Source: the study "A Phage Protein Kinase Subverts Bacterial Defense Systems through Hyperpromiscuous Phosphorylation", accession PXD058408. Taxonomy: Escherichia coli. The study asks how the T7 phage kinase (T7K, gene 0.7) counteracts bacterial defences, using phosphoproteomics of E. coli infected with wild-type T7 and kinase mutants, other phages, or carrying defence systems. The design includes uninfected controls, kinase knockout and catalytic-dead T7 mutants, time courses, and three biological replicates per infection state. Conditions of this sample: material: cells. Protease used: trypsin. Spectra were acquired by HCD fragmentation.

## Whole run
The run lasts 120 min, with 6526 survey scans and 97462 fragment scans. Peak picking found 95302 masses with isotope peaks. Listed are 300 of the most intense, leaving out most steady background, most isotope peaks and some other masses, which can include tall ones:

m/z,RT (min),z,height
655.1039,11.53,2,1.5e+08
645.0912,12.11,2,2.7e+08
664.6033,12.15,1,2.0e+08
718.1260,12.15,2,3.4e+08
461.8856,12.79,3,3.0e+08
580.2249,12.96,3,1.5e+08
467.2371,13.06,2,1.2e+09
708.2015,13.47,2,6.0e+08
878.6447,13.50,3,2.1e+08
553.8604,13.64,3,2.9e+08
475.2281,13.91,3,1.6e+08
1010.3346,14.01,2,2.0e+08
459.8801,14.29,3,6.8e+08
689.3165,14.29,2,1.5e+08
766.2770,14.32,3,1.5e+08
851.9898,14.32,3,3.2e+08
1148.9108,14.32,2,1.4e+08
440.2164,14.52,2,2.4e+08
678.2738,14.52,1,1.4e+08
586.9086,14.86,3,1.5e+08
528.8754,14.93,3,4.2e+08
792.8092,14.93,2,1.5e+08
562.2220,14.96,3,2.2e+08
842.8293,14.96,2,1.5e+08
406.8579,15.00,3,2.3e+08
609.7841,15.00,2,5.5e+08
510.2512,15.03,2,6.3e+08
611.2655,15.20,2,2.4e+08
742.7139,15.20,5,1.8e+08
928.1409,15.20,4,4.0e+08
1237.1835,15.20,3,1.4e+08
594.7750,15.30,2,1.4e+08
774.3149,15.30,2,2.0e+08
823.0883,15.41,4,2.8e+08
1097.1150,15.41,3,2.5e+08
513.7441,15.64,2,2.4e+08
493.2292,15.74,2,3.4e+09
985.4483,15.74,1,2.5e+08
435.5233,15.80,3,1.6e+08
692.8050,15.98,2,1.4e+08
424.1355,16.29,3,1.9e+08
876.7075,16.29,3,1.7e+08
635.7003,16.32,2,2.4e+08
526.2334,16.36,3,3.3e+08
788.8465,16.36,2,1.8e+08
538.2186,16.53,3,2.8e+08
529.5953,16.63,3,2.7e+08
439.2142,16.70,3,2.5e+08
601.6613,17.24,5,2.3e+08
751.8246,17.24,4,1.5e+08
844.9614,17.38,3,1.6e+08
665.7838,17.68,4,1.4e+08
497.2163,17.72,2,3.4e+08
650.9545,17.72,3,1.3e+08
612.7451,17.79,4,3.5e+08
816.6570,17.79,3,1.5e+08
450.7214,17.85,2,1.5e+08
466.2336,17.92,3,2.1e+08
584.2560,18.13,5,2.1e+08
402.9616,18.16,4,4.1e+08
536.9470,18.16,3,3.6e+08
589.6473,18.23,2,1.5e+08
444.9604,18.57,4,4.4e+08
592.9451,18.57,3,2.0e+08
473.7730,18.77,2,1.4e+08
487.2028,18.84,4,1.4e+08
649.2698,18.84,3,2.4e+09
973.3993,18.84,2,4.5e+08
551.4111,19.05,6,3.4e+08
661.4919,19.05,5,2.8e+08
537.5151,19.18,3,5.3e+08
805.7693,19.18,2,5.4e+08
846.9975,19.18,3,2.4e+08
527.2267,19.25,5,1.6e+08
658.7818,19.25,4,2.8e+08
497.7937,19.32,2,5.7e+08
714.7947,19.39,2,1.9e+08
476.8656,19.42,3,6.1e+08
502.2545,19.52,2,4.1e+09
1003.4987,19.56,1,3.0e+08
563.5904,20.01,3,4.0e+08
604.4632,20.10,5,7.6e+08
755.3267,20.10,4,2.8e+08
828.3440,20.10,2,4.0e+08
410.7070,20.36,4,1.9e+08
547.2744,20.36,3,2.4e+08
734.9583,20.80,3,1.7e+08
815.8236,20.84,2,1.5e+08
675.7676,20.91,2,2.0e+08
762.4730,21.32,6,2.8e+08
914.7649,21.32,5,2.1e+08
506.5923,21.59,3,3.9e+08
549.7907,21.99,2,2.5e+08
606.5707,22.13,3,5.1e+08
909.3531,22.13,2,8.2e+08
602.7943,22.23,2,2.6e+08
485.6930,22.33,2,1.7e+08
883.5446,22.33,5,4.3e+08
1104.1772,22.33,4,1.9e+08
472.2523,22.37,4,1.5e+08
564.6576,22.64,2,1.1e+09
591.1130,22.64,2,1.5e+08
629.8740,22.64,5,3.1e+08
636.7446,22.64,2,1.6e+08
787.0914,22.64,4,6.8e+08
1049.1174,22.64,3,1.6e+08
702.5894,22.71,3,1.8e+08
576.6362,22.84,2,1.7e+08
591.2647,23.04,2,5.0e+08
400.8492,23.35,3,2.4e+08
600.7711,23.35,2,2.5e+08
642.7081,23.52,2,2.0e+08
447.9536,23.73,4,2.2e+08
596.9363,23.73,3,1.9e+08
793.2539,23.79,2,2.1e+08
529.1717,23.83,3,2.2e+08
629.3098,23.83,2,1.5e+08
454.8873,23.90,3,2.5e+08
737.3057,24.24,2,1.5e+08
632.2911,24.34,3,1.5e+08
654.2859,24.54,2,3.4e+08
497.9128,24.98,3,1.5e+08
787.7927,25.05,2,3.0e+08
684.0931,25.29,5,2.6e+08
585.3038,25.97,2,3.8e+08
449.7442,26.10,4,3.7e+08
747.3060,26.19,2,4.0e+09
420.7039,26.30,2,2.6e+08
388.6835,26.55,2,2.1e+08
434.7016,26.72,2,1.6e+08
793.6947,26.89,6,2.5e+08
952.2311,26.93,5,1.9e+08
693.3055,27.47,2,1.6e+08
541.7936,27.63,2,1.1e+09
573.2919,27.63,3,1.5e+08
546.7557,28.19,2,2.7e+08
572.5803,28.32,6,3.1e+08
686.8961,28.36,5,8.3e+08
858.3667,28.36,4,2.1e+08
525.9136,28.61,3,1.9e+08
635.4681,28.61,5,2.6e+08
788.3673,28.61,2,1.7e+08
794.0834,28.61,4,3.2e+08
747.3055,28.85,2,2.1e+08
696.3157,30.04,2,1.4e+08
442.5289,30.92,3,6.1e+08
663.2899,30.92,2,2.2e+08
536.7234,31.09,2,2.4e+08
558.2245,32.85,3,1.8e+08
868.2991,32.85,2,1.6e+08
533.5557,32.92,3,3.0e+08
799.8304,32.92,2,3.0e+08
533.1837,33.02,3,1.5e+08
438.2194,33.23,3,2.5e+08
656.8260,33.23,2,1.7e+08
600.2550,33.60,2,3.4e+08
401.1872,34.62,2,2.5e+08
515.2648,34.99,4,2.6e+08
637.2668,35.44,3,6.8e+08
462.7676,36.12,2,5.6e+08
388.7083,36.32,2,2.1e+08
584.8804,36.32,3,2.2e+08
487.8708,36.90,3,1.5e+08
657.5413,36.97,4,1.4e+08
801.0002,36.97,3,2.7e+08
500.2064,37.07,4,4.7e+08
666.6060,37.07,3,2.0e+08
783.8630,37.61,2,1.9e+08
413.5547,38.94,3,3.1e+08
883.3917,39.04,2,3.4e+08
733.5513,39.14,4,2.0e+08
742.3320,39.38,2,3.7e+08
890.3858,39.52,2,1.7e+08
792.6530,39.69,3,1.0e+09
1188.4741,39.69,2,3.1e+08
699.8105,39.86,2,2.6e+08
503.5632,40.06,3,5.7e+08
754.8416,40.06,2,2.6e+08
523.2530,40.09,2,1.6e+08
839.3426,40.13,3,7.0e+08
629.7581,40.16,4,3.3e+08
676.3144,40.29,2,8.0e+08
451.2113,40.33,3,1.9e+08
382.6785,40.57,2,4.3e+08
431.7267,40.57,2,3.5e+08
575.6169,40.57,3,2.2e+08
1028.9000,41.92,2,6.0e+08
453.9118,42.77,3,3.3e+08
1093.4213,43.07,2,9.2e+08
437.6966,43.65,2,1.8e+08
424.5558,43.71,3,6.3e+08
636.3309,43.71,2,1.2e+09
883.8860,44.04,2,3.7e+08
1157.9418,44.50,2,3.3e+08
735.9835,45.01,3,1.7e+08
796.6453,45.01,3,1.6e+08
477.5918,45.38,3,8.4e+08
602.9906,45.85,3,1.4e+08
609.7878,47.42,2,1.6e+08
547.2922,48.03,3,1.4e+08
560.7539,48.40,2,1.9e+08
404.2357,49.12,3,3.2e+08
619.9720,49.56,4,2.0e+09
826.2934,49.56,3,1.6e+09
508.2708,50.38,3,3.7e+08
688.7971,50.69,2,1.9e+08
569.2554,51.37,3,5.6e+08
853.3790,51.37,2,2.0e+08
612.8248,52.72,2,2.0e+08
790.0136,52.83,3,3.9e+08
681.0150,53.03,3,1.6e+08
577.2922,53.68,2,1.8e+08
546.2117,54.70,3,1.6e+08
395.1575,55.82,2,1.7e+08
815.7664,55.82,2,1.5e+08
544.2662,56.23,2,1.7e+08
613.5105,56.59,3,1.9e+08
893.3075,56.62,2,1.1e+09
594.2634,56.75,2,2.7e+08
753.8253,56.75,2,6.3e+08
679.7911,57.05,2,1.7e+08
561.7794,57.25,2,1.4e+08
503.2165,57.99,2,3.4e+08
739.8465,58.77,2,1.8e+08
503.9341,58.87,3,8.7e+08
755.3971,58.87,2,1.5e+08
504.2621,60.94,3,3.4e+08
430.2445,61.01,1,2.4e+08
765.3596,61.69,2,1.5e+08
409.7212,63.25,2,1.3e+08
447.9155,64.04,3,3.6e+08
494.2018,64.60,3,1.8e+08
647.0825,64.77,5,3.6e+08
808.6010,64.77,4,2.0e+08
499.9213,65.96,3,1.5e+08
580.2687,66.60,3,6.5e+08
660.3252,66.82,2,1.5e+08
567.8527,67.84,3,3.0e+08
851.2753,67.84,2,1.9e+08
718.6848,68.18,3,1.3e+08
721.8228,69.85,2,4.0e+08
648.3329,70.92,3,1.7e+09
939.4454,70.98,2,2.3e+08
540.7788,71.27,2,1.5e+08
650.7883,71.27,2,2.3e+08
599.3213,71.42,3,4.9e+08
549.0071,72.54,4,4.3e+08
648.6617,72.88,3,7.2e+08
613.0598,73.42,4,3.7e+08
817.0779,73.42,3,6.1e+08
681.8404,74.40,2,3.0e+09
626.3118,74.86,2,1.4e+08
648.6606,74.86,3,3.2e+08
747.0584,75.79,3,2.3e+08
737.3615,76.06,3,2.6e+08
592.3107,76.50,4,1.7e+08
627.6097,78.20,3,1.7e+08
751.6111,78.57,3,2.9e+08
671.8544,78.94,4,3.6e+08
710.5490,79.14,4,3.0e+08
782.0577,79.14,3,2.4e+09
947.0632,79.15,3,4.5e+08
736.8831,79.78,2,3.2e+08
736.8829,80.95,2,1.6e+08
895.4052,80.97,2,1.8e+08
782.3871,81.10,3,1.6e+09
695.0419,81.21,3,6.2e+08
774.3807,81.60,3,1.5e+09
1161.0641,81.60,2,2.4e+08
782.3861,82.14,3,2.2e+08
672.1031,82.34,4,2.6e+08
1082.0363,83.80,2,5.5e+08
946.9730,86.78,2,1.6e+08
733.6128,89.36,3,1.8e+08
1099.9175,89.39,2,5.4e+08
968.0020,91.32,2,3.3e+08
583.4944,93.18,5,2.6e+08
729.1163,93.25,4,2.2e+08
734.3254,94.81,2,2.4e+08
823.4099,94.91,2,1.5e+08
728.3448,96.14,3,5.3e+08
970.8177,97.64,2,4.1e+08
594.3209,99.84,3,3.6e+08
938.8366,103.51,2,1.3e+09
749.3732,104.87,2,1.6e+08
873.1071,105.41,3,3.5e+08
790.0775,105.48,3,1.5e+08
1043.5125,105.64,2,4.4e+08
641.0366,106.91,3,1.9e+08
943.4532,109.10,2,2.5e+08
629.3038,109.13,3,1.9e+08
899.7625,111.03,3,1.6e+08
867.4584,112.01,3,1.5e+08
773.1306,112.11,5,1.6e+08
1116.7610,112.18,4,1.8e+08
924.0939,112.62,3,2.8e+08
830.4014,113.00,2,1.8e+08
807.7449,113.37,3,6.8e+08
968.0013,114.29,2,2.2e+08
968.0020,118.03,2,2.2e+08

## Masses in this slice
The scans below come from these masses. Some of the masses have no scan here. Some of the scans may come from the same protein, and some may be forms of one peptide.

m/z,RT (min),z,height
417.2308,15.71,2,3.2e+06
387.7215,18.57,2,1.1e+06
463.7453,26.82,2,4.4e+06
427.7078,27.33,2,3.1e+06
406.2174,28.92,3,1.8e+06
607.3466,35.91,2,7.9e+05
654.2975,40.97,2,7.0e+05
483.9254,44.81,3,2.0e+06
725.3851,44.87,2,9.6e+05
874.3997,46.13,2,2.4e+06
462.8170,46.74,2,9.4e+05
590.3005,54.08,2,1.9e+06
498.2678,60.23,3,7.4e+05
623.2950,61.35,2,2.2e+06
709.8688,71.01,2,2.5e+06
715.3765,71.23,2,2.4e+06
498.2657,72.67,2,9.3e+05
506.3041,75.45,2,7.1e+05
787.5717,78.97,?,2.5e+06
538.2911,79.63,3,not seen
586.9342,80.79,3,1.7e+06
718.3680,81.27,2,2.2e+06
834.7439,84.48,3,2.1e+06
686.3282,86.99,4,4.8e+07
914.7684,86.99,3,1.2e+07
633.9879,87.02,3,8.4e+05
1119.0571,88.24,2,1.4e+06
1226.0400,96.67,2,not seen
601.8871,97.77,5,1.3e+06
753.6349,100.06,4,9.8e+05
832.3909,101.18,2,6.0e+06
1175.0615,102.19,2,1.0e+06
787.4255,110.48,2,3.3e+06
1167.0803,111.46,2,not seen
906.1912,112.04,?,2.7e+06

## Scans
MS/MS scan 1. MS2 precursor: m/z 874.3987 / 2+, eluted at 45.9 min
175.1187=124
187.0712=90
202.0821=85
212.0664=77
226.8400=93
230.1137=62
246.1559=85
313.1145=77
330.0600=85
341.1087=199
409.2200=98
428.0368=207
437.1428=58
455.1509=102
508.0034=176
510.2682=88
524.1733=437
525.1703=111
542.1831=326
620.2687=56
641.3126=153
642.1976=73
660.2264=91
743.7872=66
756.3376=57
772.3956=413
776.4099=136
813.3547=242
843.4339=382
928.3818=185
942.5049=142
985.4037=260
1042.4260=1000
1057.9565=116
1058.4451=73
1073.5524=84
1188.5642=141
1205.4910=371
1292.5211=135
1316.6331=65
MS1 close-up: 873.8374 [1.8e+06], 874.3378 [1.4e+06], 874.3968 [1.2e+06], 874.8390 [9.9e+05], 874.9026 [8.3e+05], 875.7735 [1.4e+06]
Ions assigned:
ion	m/z
y1	175.1187
y8	772.3956
y9	843.4339
y10	942.5049
y11	1073.5524
y12	1188.5642
y14	1316.6331
b3	230.1137
Assignment: GATSDGADMVAPSGEGAVR - probable

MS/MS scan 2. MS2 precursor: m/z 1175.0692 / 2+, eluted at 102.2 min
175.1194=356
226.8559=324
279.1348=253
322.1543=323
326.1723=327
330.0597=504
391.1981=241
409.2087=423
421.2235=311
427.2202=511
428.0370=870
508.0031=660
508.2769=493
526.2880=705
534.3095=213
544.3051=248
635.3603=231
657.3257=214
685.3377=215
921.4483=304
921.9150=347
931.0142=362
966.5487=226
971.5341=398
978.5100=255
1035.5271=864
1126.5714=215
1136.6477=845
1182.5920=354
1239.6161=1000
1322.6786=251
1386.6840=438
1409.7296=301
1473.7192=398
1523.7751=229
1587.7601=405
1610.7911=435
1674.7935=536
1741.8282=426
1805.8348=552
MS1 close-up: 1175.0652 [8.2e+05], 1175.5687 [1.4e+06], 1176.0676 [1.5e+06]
Ions assigned:
ion	m/z
y1	175.1194
y2	322.1543
y3	421.2235
y4	534.3095
y5	635.3603
y9	978.5100
y10	1035.5271
y11	1182.5920
y12	1239.6161
y13	1386.6840
y14	1473.7192
y15	1587.7601
y16	1674.7935
y17	1805.8348
y10-CH4SO	971.5341
y13-NH3++	685.3377
y16-CH4SO	1610.7911
y17-CH4SO	1741.8282
b3-H2O	326.1723
b4-H2O	427.2202
b5-H2O	526.2880
b6-H2O	657.3257
Assignment: ELTTVMSNSFGFGGTNATLVM[Oxidation]R - secure

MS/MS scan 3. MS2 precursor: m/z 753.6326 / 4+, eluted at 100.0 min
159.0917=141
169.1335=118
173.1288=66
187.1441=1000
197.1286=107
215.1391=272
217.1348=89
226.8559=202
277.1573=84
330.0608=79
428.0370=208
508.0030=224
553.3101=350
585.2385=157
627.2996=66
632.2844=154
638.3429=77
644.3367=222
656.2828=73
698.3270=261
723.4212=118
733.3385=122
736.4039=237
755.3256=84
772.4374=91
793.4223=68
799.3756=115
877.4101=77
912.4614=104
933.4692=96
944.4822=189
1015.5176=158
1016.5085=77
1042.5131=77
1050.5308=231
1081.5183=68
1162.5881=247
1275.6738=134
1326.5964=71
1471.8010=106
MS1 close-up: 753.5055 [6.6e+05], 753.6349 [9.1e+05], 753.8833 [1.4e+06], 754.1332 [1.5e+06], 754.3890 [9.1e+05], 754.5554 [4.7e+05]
Ions assigned:
ion	m/z
y6	644.3367
y7	772.4374
y9	944.4822
y10	1015.5176
y11	1162.5881
y12	1275.6738
y12++	638.3429
y14	1471.8010
y14++	736.4039
y15++	793.4223
y20++	1050.5308
b2	215.1391
b7	799.3756
b8	912.4614
b2-H2O	197.1286
a2	187.1441
Assignment: TLADNFHIPATNMNPVIFAGDKPGQNTK - probable

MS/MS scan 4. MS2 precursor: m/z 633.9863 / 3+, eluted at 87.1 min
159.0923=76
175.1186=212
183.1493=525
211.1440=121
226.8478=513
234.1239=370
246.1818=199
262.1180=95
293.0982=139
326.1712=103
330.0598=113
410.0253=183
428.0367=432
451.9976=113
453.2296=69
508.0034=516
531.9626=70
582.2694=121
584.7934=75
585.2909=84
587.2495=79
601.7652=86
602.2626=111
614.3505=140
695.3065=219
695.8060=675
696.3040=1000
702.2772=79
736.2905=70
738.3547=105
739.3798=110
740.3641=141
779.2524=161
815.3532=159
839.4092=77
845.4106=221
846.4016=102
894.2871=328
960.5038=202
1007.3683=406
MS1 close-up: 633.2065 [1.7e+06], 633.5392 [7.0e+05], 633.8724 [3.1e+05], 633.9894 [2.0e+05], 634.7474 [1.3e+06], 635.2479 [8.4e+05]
Ions assigned:
ion	m/z
y2	246.1818
y6	614.3505
y10	960.5038
y16++	845.4106
b2	211.1440
b3	326.1712
a2	183.1493
Assignment: PIDYLNSHGTSTPVGDVK - favoured

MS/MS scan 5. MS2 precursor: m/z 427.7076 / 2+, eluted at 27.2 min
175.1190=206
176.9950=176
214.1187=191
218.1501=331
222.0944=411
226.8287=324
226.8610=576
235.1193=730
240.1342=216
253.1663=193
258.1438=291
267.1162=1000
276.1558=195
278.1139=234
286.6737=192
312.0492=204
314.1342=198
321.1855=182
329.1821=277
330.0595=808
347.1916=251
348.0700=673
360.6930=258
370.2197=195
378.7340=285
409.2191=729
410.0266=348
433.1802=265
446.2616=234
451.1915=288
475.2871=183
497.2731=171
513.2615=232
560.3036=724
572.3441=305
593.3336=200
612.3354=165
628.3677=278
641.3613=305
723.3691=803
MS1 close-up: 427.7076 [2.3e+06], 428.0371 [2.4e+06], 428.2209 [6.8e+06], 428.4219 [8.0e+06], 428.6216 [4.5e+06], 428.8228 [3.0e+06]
Ions assigned:
ion	m/z
y2	218.1501
y3	347.1916
y4	446.2616
y5	560.3036
y6	723.3691
y3-H2O	329.1821
a2	267.1162
Assignment: MYNVEAK - secure

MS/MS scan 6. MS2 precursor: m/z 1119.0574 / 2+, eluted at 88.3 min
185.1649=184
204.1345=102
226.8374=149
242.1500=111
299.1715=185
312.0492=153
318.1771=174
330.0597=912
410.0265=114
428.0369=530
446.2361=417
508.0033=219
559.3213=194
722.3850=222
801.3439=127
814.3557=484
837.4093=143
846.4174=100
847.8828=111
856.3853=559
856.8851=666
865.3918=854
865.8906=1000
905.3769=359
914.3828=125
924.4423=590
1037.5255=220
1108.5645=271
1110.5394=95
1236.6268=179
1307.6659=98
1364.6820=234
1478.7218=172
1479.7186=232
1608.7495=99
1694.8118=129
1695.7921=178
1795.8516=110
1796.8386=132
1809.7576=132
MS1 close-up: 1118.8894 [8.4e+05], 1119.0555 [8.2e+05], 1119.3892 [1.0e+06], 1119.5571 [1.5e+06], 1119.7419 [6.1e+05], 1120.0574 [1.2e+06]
Ions assigned:
ion	m/z
y2	204.1345
y3	318.1771
y5	446.2361
y6	559.3213
y7	722.3850
y8	837.4093
y9	924.4423
y10	1037.5255
y11	1108.5645
y12	1236.6268
y13	1307.6659
y14	1364.6820
y15	1478.7218
y17	1694.8118
y18	1795.8516
a2	185.1649
p-NH3++	1110.5394
internal LGA	242.1500
y15 iso1	1479.7186
Assignment: VIGTATSENGAQAISDYLGANGK - secure

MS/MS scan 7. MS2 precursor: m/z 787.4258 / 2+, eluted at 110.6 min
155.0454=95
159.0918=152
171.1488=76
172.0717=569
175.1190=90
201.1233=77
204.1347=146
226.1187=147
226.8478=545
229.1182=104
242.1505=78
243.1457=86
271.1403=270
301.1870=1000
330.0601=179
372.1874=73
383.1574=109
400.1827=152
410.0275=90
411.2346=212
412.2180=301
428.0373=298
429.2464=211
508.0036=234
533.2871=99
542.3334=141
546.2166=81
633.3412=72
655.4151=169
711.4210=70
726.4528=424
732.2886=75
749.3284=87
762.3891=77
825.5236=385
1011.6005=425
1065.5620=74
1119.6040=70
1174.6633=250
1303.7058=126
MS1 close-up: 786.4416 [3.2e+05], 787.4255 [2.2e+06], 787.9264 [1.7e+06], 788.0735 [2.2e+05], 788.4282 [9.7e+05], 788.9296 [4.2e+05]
Ions assigned:
ion	m/z
y2	204.1347
y3	301.1870
y4	429.2464
y5	542.3334
y6	655.4151
y7	726.4528
y8	825.5236
y9	1011.6005
y10	1174.6633
y11	1303.7058
b2	172.0717
b3	271.1403
b4	400.1827
b6	749.3284
y4-H2O	411.2346
y4-NH3	412.2180
b2-NH3	155.0454
b4-NH3	383.1574
b5-NH3	546.2166
a3	243.1457
a4	372.1874
internal VE-CO	201.1233
internal QP	226.1187
internal VE	229.1182
internal IQ	242.1505
immonium W	159.0918
Assignment: GNVEYWVALIQPGK - secure

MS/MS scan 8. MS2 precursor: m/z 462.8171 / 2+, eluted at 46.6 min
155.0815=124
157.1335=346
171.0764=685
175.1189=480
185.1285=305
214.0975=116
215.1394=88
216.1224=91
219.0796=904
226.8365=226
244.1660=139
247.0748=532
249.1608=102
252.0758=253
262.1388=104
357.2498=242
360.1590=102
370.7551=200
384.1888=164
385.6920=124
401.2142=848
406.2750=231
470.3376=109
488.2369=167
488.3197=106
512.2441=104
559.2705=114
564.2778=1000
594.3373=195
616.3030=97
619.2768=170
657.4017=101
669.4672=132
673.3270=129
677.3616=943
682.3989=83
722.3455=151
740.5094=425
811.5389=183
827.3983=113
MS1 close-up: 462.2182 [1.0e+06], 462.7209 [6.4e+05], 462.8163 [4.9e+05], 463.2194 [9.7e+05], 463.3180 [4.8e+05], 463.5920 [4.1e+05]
Ions assigned:
ion	m/z
y3	357.2498
y4	470.3376
y6	669.4672
y7	740.5094
y7++	370.7551
y8	811.5389
y8++	406.2750
b2	185.1285
a2	157.1335
Assignment: LAAAKLPIK - secure
Apparently also in the isolation window: DMLYPER (2+), giving y1 175.1189, b2 247.0748, b3 360.1590, y3 401.2142, y4 564.2778, y5 677.3616

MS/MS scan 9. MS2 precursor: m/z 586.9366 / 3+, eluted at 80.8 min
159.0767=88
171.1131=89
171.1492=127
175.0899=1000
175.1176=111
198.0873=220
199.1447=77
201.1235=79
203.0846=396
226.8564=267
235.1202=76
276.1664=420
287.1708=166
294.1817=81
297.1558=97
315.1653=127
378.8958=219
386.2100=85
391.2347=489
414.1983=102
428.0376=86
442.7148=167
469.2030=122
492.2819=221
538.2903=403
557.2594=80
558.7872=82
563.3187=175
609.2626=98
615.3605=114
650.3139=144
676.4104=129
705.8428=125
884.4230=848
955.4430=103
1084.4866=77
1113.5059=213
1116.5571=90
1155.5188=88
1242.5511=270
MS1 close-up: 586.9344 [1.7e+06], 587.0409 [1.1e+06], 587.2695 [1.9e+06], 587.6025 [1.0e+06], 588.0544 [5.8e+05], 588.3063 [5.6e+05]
Ions assigned:
ion	m/z
y2	294.1817
y3	391.2347
y4	492.2819
y5	563.3187
y6	676.4104
y7	1084.4866
y8	1155.5188
y9	1242.5511
b2	203.0846
a2	175.0899
internal ASGV	315.1653
Assignment: AMASGVSAC[Glutathione]LATPFK - probable

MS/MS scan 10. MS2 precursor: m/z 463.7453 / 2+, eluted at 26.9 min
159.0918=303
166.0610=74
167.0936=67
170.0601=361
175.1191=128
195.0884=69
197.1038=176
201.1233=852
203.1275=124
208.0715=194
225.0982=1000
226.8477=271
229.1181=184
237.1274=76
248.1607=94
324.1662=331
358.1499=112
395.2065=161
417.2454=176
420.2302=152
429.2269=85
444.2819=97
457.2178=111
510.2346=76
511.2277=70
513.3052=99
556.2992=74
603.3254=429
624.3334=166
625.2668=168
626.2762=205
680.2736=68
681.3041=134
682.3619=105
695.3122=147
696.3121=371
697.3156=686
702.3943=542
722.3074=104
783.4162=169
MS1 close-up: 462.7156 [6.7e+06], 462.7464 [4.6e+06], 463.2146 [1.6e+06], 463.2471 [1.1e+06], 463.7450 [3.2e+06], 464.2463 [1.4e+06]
Ions assigned:
ion	m/z
y4	417.2454
y5	603.3254
y6	702.3943
y7++	420.2302
b2	225.0982
b3	324.1662
b6	681.3041
a2	197.1038
internal WGN	358.1499
internal VWGN	457.2178
immonium W	159.0918
Assignment: SHVWGNVK - secure

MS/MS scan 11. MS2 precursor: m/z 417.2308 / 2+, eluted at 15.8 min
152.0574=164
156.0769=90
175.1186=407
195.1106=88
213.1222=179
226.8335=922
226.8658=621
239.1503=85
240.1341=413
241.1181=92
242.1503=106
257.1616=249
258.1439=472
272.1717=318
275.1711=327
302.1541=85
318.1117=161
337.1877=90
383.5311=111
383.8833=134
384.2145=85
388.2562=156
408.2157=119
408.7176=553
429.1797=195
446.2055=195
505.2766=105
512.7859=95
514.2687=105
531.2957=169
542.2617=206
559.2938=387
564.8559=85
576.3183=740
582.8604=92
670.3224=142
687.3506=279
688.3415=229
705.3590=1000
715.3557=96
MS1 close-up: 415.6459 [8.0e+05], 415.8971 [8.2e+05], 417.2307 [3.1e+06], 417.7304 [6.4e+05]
Ions assigned:
ion	m/z
y2	275.1711
y3	388.2562
y5	576.3183
y6	705.3590
b2	258.1439
b4	446.2055
b5	559.2938
b6	687.3506
y2-H2O	257.1616
y6-NH3	688.3415
b2-H2O	240.1341
b2-NH3	241.1181
b4-NH3	429.1797
b5-NH3	542.2617
b6-NH3	670.3224
a5	531.2957
p-NH3++	408.7176
internal IQ	242.1503
internal GMI	302.1541
internal EGM	318.1117
Assignment: KEGMIQK - secure

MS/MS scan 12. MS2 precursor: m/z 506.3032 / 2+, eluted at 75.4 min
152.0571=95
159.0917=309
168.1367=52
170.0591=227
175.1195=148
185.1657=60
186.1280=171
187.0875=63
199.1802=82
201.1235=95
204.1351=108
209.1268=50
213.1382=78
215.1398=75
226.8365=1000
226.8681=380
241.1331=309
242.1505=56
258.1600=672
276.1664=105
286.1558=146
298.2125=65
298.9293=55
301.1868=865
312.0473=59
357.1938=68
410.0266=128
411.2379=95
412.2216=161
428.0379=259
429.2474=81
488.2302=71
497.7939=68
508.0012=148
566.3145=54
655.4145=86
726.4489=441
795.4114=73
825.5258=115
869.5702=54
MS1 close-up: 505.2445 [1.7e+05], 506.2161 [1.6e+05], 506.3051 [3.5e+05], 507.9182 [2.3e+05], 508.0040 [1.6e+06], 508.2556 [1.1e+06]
Relative to scan 7, the neutral mass is about 562.25 Da lighter. Shared peaks include scan 7's y2, y3, y4, y6, y7 and y8.
Ions assigned:
ion	m/z
y2	204.1351
y3	301.1868
y4	429.2474
y6	655.4145
y7	726.4489
y8	825.5258
b2	286.1558
b3	357.1938
y4-H2O	411.2379
y4-NH3	412.2216
a2	258.1600
p-NH3++	497.7939
internal IQ	242.1505
internal ALI	298.2125
immonium W	159.0917
Assignment: WVALIQPGK - secure

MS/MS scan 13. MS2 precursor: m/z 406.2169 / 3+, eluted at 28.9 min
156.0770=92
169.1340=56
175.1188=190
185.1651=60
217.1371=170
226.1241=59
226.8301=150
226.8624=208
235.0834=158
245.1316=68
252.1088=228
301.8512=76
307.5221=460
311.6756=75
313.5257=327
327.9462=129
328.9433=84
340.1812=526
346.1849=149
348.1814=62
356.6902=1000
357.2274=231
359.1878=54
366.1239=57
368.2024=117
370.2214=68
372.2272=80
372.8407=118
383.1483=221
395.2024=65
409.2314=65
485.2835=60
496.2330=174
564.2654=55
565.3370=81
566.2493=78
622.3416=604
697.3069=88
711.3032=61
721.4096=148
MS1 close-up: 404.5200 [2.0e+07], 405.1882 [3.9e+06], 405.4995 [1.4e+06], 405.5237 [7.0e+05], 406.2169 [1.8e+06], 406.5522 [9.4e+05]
Ions assigned:
ion	m/z
y1	156.0770
y3	409.2314
y6	622.3416
y6++	311.6756
y7	721.4096
y10+++	368.2024
b2	252.1088
b3	383.1483
b4	496.2330
b2-NH3	235.0834
b3-NH3	366.1239
internal GGVR	370.2214
Assignment: NHMLVGGVRPH - secure

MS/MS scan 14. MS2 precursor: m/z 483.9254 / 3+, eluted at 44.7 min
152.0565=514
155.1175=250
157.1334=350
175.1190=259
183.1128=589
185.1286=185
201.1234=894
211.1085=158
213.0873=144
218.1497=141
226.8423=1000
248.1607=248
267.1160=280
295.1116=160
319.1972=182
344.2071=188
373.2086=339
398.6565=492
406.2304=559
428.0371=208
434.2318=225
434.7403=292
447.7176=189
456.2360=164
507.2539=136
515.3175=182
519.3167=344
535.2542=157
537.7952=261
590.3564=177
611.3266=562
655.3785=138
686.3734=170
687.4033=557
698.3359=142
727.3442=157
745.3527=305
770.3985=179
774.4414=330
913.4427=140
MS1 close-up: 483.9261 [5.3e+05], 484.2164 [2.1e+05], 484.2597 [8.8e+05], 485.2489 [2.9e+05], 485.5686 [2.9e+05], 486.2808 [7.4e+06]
Ions assigned:
ion	m/z
y2	248.1607
y3	319.1972
y4	406.2304
y5	519.3167
y6	590.3564
y7	687.4033
y7++	344.2071
y8	774.4414
y11++	537.7952
y12++	611.3266
b2-H2O	211.1085
b7-H2O	745.3527
b9-H2O	913.4427
a2	201.1234
internal AI-CO	157.1334
internal AI	185.1286
internal ISAT	373.2086
Assignment: EVFGDKSPAISATK - secure

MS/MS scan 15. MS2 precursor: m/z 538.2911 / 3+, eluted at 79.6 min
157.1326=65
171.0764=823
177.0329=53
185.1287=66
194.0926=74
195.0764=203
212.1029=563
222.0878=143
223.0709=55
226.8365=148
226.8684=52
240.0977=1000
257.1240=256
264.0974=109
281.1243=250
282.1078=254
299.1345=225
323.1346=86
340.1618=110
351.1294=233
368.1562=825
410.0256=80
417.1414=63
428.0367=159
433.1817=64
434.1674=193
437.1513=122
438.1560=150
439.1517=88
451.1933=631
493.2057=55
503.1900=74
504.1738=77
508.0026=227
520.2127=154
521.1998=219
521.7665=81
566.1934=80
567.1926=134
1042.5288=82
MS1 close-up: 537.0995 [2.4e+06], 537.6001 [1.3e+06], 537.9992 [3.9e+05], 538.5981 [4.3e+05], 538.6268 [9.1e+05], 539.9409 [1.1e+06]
Ions assigned:
ion	m/z
y8	1042.5288
y8++	521.7665
b2	185.1287
a2	157.1326
Assignment: LAATITPQHLMFNR - uncertain

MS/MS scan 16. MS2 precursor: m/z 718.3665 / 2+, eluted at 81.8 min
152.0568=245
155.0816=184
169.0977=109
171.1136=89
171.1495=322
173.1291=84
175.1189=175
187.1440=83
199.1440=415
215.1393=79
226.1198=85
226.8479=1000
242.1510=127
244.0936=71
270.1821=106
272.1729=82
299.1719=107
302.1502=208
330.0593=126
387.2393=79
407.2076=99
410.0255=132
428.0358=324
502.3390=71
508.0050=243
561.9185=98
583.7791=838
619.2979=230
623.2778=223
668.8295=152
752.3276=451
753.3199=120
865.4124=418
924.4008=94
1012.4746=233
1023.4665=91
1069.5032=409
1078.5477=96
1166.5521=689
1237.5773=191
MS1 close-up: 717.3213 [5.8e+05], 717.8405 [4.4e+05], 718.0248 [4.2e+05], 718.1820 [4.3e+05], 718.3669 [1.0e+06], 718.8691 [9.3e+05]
Ions assigned:
ion	m/z
y1	175.1189
y3	407.2076
y5	623.2778
y6	752.3276
y7	865.4124
y8	1012.4746
y9	1069.5032
y10	1166.5521
y10++	583.7791
y11	1237.5773
y11++	619.2979
y12++	668.8295
b2	199.1440
b3	270.1821
a2	171.1495
internal PG	155.0816
internal AP	169.0977
internal VA	171.1136
internal APG	226.1198
internal PGF	302.1502
Assignment: VVAPGFIETDMTR - secure

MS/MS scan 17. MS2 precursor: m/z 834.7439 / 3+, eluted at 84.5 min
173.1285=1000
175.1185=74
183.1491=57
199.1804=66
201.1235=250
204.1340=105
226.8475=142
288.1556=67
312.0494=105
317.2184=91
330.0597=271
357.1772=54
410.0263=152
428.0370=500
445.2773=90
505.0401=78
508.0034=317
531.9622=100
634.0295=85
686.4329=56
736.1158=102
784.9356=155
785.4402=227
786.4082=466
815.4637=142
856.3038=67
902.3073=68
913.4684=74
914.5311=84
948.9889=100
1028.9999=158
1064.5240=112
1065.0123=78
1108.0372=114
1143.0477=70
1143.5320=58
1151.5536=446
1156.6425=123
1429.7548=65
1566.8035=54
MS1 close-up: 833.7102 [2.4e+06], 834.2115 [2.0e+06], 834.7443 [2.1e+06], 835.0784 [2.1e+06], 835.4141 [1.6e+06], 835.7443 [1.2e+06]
Ions assigned:
ion	m/z
y2	204.1340
y3	317.2184
y4	445.2773
y7	815.4637
y8	914.5311
y11	1156.6425
y13	1429.7548
y14	1566.8035
y17++	913.4684
y18++	948.9889
y19++	1028.9999
y20++	1064.5240
y21++	1108.0372
y22++	1151.5536
b2	201.1235
b3	288.1556
y22-NH3++	1143.0477
b4-H2O	357.1772
a2	173.1285
Assignment: SISSAC[Carbamidomethyl]ATSAHC[Carbamidomethyl]IGNAVEQIQLGK - secure

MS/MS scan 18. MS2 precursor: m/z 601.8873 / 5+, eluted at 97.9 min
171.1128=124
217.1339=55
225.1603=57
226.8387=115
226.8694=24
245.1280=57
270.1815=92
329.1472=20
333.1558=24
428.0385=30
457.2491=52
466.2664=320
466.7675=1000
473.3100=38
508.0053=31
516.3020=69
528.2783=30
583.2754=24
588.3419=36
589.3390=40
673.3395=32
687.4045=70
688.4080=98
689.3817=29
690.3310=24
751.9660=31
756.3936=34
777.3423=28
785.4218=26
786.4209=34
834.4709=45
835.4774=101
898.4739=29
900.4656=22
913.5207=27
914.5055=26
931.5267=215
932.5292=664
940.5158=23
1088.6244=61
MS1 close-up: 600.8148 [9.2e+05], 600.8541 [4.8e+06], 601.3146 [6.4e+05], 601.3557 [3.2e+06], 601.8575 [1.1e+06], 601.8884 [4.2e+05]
Ions assigned: no assignments
Assignment: not identified

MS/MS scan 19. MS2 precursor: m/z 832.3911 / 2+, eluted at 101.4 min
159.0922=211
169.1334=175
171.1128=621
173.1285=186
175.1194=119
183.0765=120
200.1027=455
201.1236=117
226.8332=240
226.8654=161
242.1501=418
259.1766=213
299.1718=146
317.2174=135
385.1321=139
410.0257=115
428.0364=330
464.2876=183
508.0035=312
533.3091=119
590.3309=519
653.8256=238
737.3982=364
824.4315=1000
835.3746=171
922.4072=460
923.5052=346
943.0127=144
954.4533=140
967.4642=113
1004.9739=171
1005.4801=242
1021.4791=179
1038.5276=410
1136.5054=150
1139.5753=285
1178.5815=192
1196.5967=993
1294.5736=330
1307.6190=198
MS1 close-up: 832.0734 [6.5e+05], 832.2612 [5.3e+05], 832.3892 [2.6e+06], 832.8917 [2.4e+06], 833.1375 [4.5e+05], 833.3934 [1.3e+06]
Ions assigned:
ion	m/z
y3	317.2174
y4	464.2876
y7	835.3746
y8	922.4072
y9	1021.4791
y10	1136.5054
y12	1294.5736
b2	171.1128
b3	242.1501
y5-H3PO4	533.3091
y6-H3PO4	590.3309
y7-H3PO4	737.3982
y8-H3PO4	824.4315
y9-H3PO4	923.5052
y10-H3PO4	1038.5276
y11-H3PO4	1139.5753
y12-H3PO4	1196.5967
internal AQ	200.1027
Assignment: GLAQGTDVSFGS[Phospho]FGLK - secure

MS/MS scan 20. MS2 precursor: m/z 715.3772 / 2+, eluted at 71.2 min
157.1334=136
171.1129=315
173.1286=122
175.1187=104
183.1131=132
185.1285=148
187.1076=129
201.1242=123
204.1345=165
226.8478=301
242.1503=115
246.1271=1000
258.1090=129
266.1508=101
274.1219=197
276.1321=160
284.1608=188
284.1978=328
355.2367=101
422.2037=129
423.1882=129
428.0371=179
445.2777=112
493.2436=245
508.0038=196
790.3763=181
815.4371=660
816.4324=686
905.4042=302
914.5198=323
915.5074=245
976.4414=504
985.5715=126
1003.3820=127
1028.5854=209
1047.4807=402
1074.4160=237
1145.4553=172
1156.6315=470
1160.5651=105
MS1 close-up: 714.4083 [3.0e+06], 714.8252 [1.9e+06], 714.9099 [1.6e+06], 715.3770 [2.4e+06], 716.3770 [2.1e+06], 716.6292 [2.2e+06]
Relative to scan 17, the neutral mass is about 1072.47 Da lighter. Recurring here: that scan's y2, y4 and y11.
Ions assigned:
ion	m/z
y2	204.1345
y4	445.2777
y9	985.5715
y11	1156.6315
b2	274.1219
y2-NH3	187.1076
a2	246.1271
internal IQL	355.2367
Assignment: C[Carbamidomethyl]IGNAVEQIQLGK - favoured

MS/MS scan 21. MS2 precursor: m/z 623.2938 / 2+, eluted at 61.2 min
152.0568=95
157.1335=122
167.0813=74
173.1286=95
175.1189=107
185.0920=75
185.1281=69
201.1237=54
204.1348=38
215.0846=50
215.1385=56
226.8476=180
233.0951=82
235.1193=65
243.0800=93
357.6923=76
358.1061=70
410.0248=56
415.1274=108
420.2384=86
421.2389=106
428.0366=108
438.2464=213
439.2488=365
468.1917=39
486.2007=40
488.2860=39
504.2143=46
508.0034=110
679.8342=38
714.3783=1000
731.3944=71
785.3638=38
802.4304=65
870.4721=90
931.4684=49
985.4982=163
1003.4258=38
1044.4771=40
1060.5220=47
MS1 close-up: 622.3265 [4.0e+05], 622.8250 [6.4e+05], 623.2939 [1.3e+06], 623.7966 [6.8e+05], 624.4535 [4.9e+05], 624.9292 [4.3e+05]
Ions assigned:
ion	m/z
y1	175.1189
y4	488.2860
y6	714.3783
y6++	357.6923
y8	870.4721
y9	985.4982
b2-H2O	243.0800
b3-H2O	358.1061
b4-H2O	415.1274
a2	233.0951
internal LA-CO	157.1335
internal LA	185.1281
Assignment: EMDGVPEELAR - secure

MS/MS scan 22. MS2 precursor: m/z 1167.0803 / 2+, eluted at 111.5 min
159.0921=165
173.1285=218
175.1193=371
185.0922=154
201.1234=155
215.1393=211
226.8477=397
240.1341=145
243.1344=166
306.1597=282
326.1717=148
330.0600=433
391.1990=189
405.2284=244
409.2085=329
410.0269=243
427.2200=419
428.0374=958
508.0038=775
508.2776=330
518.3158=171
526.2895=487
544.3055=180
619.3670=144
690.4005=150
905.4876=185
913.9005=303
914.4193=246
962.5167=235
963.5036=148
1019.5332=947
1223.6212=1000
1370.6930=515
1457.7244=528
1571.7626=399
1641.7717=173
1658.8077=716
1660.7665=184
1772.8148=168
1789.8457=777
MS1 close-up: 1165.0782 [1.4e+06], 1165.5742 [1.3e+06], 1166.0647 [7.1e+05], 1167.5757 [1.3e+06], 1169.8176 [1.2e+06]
Against scan 2, the neutral mass is about 15.98 Da lighter. The peaks in common include scan 2's y1. Shifted by that mass: scan 2's y9 to 962.5167, y10 to 1019.5332, y12 to 1223.6212, y13 to 1370.6930, y14 to 1457.7244.
Ions assigned:
ion	m/z
y1	175.1193
y2	306.1597
y3	405.2284
y4	518.3158
y5	619.3670
y6	690.4005
y8	905.4876
y9	962.5167
y10	1019.5332
y12	1223.6212
y13	1370.6930
y14	1457.7244
y15	1571.7626
y16	1658.8077
y17	1789.8457
b2	243.1344
b5	544.3055
y16-NH3	1641.7717
y17-NH3	1772.8148
b3-H2O	326.1717
b4-H2O	427.2200
b5-H2O	526.2895
a2	215.1393
internal TV-CO	173.1285
internal TV	201.1234
Assignment: ELTTVMSNSFGFGGTNATLVMR - probable

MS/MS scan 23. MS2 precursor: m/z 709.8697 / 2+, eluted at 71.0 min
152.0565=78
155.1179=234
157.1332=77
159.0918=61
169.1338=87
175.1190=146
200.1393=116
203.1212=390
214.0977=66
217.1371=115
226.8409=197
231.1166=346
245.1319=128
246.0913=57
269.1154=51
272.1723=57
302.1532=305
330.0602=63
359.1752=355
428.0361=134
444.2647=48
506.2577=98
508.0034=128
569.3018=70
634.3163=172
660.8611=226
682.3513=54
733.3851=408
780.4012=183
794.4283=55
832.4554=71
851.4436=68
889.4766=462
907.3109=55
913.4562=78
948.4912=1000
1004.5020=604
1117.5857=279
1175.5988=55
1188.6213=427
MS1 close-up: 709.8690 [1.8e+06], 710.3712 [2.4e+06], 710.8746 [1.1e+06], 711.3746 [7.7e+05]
Ions assigned:
ion	m/z
y1	175.1190
y4	506.2577
y5	634.3163
y6	733.3851
y7	832.4554
y8	889.4766
y9	1004.5020
y10	1117.5857
y11	1188.6213
b2	231.1166
b3	302.1532
a2	203.1212
Assignment: VMALDGVVQTTER - secure

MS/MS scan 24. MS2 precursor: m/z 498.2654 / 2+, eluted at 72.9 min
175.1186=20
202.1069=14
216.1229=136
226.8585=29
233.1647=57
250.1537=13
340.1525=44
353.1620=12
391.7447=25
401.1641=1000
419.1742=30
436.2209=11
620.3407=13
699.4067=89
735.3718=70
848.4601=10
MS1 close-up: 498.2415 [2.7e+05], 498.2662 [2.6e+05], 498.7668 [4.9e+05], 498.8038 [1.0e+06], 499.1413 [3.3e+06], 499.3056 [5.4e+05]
Ions assigned:
ion	m/z
y4	436.2209
y6	620.3407
y7	735.3718
y8	848.4601
a2	233.1647
Assignment: FIDALGTMK - probable

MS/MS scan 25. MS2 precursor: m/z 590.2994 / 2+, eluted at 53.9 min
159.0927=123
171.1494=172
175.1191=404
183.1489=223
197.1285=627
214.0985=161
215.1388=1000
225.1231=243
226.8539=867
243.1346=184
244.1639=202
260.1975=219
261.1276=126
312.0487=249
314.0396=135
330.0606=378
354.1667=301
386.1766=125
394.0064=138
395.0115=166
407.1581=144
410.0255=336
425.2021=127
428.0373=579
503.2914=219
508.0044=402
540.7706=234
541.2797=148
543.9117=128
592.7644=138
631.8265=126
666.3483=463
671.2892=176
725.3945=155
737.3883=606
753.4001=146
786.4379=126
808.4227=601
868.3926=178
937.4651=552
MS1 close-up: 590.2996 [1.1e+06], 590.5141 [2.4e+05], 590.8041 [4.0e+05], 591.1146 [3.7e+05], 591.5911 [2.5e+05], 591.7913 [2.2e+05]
Ions assigned:
ion	m/z
y2	260.1975
y5	666.3483
y6	737.3883
y7	808.4227
y8	937.4651
b2	243.1346
b2-H2O	225.1231
b3-H2O	354.1667
b4-H2O	425.2021
a2	215.1388
internal YNE	407.1581
Assignment: EIEAAYNELK - secure

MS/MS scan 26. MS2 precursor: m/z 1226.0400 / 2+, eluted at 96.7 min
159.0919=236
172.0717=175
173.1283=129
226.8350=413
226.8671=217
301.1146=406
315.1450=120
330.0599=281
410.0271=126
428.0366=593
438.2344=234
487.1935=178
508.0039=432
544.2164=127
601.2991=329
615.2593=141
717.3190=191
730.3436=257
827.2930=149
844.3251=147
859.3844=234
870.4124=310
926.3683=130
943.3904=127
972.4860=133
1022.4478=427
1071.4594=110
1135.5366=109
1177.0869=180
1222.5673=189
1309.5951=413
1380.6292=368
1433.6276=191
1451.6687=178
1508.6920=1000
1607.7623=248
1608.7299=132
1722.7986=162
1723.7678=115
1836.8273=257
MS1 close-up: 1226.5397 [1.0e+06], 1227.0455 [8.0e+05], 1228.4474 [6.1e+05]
Ions assigned:
ion	m/z
y3	438.2344
y4	601.2991
y5	730.3436
y6	859.3844
y7	1022.4478
y8	1135.5366
y9	1222.5673
y10	1309.5951
y11	1380.6292
y12	1451.6687
y13	1508.6920
y14	1607.7623
y15	1722.7986
y16	1836.8273
b2	172.0717
b3	301.1146
b4	487.1935
b5	615.2593
b7	844.3251
b8	943.3904
b10	1071.4594
b7-NH3	827.2930
b8-NH3	926.3683
internal WQ	315.1450
internal WQND	544.2164
immonium W	159.0919
Assignment: NGEWQNDVGAASSIYEEYYQK - secure

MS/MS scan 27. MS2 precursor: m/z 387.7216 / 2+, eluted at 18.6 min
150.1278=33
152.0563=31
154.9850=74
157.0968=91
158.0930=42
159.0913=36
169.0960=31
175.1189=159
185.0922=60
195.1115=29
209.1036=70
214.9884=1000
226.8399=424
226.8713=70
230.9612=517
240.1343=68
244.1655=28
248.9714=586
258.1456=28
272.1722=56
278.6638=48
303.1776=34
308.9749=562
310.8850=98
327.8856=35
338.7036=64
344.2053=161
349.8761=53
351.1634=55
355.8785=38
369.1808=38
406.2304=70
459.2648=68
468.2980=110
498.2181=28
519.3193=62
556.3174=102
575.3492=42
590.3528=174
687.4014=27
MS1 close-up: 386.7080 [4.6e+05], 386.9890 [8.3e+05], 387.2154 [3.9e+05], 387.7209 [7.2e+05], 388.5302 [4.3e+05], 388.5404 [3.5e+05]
Against scan 14, this peptide measures about 675.33 Da lighter. Recurring here: scan 14's y4, y5, y6, y7 and y7++.
Ions assigned:
ion	m/z
y4	406.2304
y5	519.3193
y6	590.3528
y7	687.4014
y7++	344.2053
b2	185.0922
a2	157.0968
Assignment: SPAISATK - probable

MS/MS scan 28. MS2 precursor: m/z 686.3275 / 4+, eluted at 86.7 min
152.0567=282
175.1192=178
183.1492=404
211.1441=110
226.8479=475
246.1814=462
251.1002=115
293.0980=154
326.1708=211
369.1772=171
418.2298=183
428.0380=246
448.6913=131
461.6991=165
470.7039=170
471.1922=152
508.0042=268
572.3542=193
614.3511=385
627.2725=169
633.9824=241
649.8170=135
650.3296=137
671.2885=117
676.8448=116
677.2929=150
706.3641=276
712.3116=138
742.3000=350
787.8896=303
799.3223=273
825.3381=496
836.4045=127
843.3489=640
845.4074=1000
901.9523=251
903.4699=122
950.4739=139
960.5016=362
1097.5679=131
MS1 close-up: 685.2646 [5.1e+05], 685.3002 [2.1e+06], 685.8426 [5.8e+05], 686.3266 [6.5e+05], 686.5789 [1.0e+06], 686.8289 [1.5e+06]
Ions assigned:
ion	m/z
y2	246.1814
y4	418.2298
y6	614.3511
y9	903.4699
y10	960.5016
y11	1097.5679
y13++	649.8170
y14++	706.3641
y15++	787.8896
y16++	845.4074
y17++	901.9523
y18++	950.4739
y18+++	633.9824
b6	627.2725
b7	742.3000
b8	843.3489
b9++	470.7039
y16-H2O++	836.4045
b8-H2O	825.3381
b9-H2O++	461.6991
internal PI-CO	183.1492
internal PI	211.1441
internal PID	326.1708
internal PVGD	369.1772
Assignment: MAMHGVDTPIDYLNSHGTSTPVGDVK - secure

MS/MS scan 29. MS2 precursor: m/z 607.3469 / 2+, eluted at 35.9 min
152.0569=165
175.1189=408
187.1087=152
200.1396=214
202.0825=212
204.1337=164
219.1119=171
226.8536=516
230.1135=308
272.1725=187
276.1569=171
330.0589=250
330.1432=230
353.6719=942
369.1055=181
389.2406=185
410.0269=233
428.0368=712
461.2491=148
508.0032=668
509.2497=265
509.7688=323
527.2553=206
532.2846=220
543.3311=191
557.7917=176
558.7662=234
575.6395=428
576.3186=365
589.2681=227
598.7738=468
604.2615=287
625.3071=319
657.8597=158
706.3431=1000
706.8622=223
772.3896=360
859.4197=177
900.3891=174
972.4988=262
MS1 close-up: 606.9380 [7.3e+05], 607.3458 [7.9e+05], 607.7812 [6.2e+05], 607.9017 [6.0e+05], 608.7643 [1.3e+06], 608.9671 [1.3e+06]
Ions assigned:
ion	m/z
y7	772.3896
y8	859.4197
y9	972.4988
Assignment: KLLSPEVANDK - probable

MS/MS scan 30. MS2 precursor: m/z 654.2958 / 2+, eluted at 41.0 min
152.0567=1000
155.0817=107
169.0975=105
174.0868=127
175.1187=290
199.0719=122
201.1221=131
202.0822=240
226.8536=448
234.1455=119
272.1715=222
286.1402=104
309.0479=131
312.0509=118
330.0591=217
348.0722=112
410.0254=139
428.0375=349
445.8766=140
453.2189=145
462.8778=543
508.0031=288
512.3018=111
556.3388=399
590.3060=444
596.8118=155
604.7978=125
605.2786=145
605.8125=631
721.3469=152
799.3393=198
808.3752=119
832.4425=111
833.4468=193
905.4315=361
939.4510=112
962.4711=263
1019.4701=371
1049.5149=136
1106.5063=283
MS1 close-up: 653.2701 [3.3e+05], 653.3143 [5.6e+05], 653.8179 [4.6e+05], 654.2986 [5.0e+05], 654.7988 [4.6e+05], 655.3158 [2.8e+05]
Ions assigned:
ion	m/z
y1	175.1187
y6	590.3060
y7	721.3469
y8	808.3752
y9	905.4315
y9++	453.2189
y11	1019.4701
y12	1106.5063
b2	202.0822
a2	174.0868
Assignment: NSSGGPSMGGPGFR - secure

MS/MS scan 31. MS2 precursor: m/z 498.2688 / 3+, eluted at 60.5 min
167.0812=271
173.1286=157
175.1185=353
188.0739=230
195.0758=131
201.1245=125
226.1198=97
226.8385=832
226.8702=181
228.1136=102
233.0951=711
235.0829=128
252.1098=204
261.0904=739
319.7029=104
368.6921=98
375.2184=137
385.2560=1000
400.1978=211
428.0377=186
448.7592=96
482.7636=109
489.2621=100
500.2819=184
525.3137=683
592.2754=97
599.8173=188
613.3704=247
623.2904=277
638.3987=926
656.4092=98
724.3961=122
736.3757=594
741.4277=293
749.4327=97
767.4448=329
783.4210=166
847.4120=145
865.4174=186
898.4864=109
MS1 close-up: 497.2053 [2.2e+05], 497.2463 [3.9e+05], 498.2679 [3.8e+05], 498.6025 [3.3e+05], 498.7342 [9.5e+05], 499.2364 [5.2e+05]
Ions assigned:
ion	m/z
y8	898.4864
b2	252.1098
b9++	482.7636
b11++	599.8173
b2-NH3	235.0829
Assignment: NHMLVGGVRPHLY - favoured

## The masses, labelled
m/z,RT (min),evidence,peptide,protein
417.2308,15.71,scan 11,KEGMIQK,potD
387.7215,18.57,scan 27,SPAISATK,fabB
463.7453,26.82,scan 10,SHVWGNVK,fabB
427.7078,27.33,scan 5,MYNVEAK,-
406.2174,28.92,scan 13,NHMLVGGVRPH,pyrC
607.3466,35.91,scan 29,KLLSPEVANDK,potD
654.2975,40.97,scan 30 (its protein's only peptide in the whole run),NSSGGPSMGGPGFR,ypfJ (rests on one peptide)
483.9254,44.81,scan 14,EVFGDKSPAISATK,fabB
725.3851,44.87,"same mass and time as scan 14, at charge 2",EVFGDKSPAISATK,fabB
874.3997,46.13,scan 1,GATSDGADMVAPSGEGAVR,fabB
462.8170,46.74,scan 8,LAAAKLPIK,rplP
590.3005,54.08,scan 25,EIEAAYNELK,potD
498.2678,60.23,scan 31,NHMLVGGVRPHLY (uncertain),"pyrC, if the peptide is right"
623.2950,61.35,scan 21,EMDGVPEELAR,rplP
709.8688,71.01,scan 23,VMALDGVVQTTER,speE
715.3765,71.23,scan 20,C[Carbamidomethyl]IGNAVEQIQLGK (uncertain),"fabB, if the peptide is right"
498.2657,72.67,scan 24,FIDALGTMK,rpiA
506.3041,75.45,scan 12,WVALIQPGK,rplP
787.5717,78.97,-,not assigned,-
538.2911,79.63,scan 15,LAATITPQHLMFNR (uncertain),"pyrC, if the peptide is right"
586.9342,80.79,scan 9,AMASGVSAC[Glutathione]LATPFK,fabB
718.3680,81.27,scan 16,VVAPGFIETDMTR,fabG
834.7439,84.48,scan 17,SISSAC[Carbamidomethyl]ATSAHC[Carbamidomethyl]IGNAVEQIQLGK,fabB
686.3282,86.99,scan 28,MAMHGVDTPIDYLNSHGTSTPVGDVK,fabB
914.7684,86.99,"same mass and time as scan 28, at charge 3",MAMHGVDTPIDYLNSHGTSTPVGDVK,fabB
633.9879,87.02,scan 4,PIDYLNSHGTSTPVGDVK (uncertain),"fabB, if the peptide is right"
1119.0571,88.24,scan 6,VIGTATSENGAQAISDYLGANGK,fabG
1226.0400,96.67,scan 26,NGEWQNDVGAASSIYEEYYQK,potD
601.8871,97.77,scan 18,not assigned,-
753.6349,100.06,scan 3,TLADNFHIPATNMNPVIFAGDKPGQNTK,aphA
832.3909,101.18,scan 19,GLAQGTDVSFGS[Phospho]FGLK,rplP
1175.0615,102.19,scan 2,ELTTVMSNSFGFGGTNATLVM[Oxidation]R,fabB
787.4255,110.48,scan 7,GNVEYWVALIQPGK,rplP
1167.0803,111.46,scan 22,ELTTVMSNSFGFGGTNATLVMR,fabB
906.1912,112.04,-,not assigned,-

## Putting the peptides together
- Scans 1, 2, 9, 10, 14, 17, 22, 27 and 28: 8 peptides of 3-oxoacyl-[acyl-carrier-protein] synthase 1 (fabB, P0A953). These scans cover residues 46-53, 137-151, 158-181, 261-279, 283-308, 315-328 and 381-402 of its 406 residues. Scans 4 and 20 may belong here too.
- Scans 6 and 16: 2 peptides of 3-oxoacyl-[acyl-carrier-protein] reductase FabG (fabG, P0AEK2). These scans cover residues 32-54 and 178-190 of its 244 residues.
- Scans 7, 8, 12, 19 and 21: 5 peptides of Large ribosomal subunit protein uL16 (rplP, P0ADY9). These scans cover residues 19-34, 87-100, 104-114 and 119-127 of its 136 residues.
- Scans 11, 25, 26 and 29: 4 peptides of Spermidine/putrescine-binding periplasmic protein (potD, P0AFK9). These scans cover residues 92-98, 191-200, 302-312 and 323-343 of its 348 residues.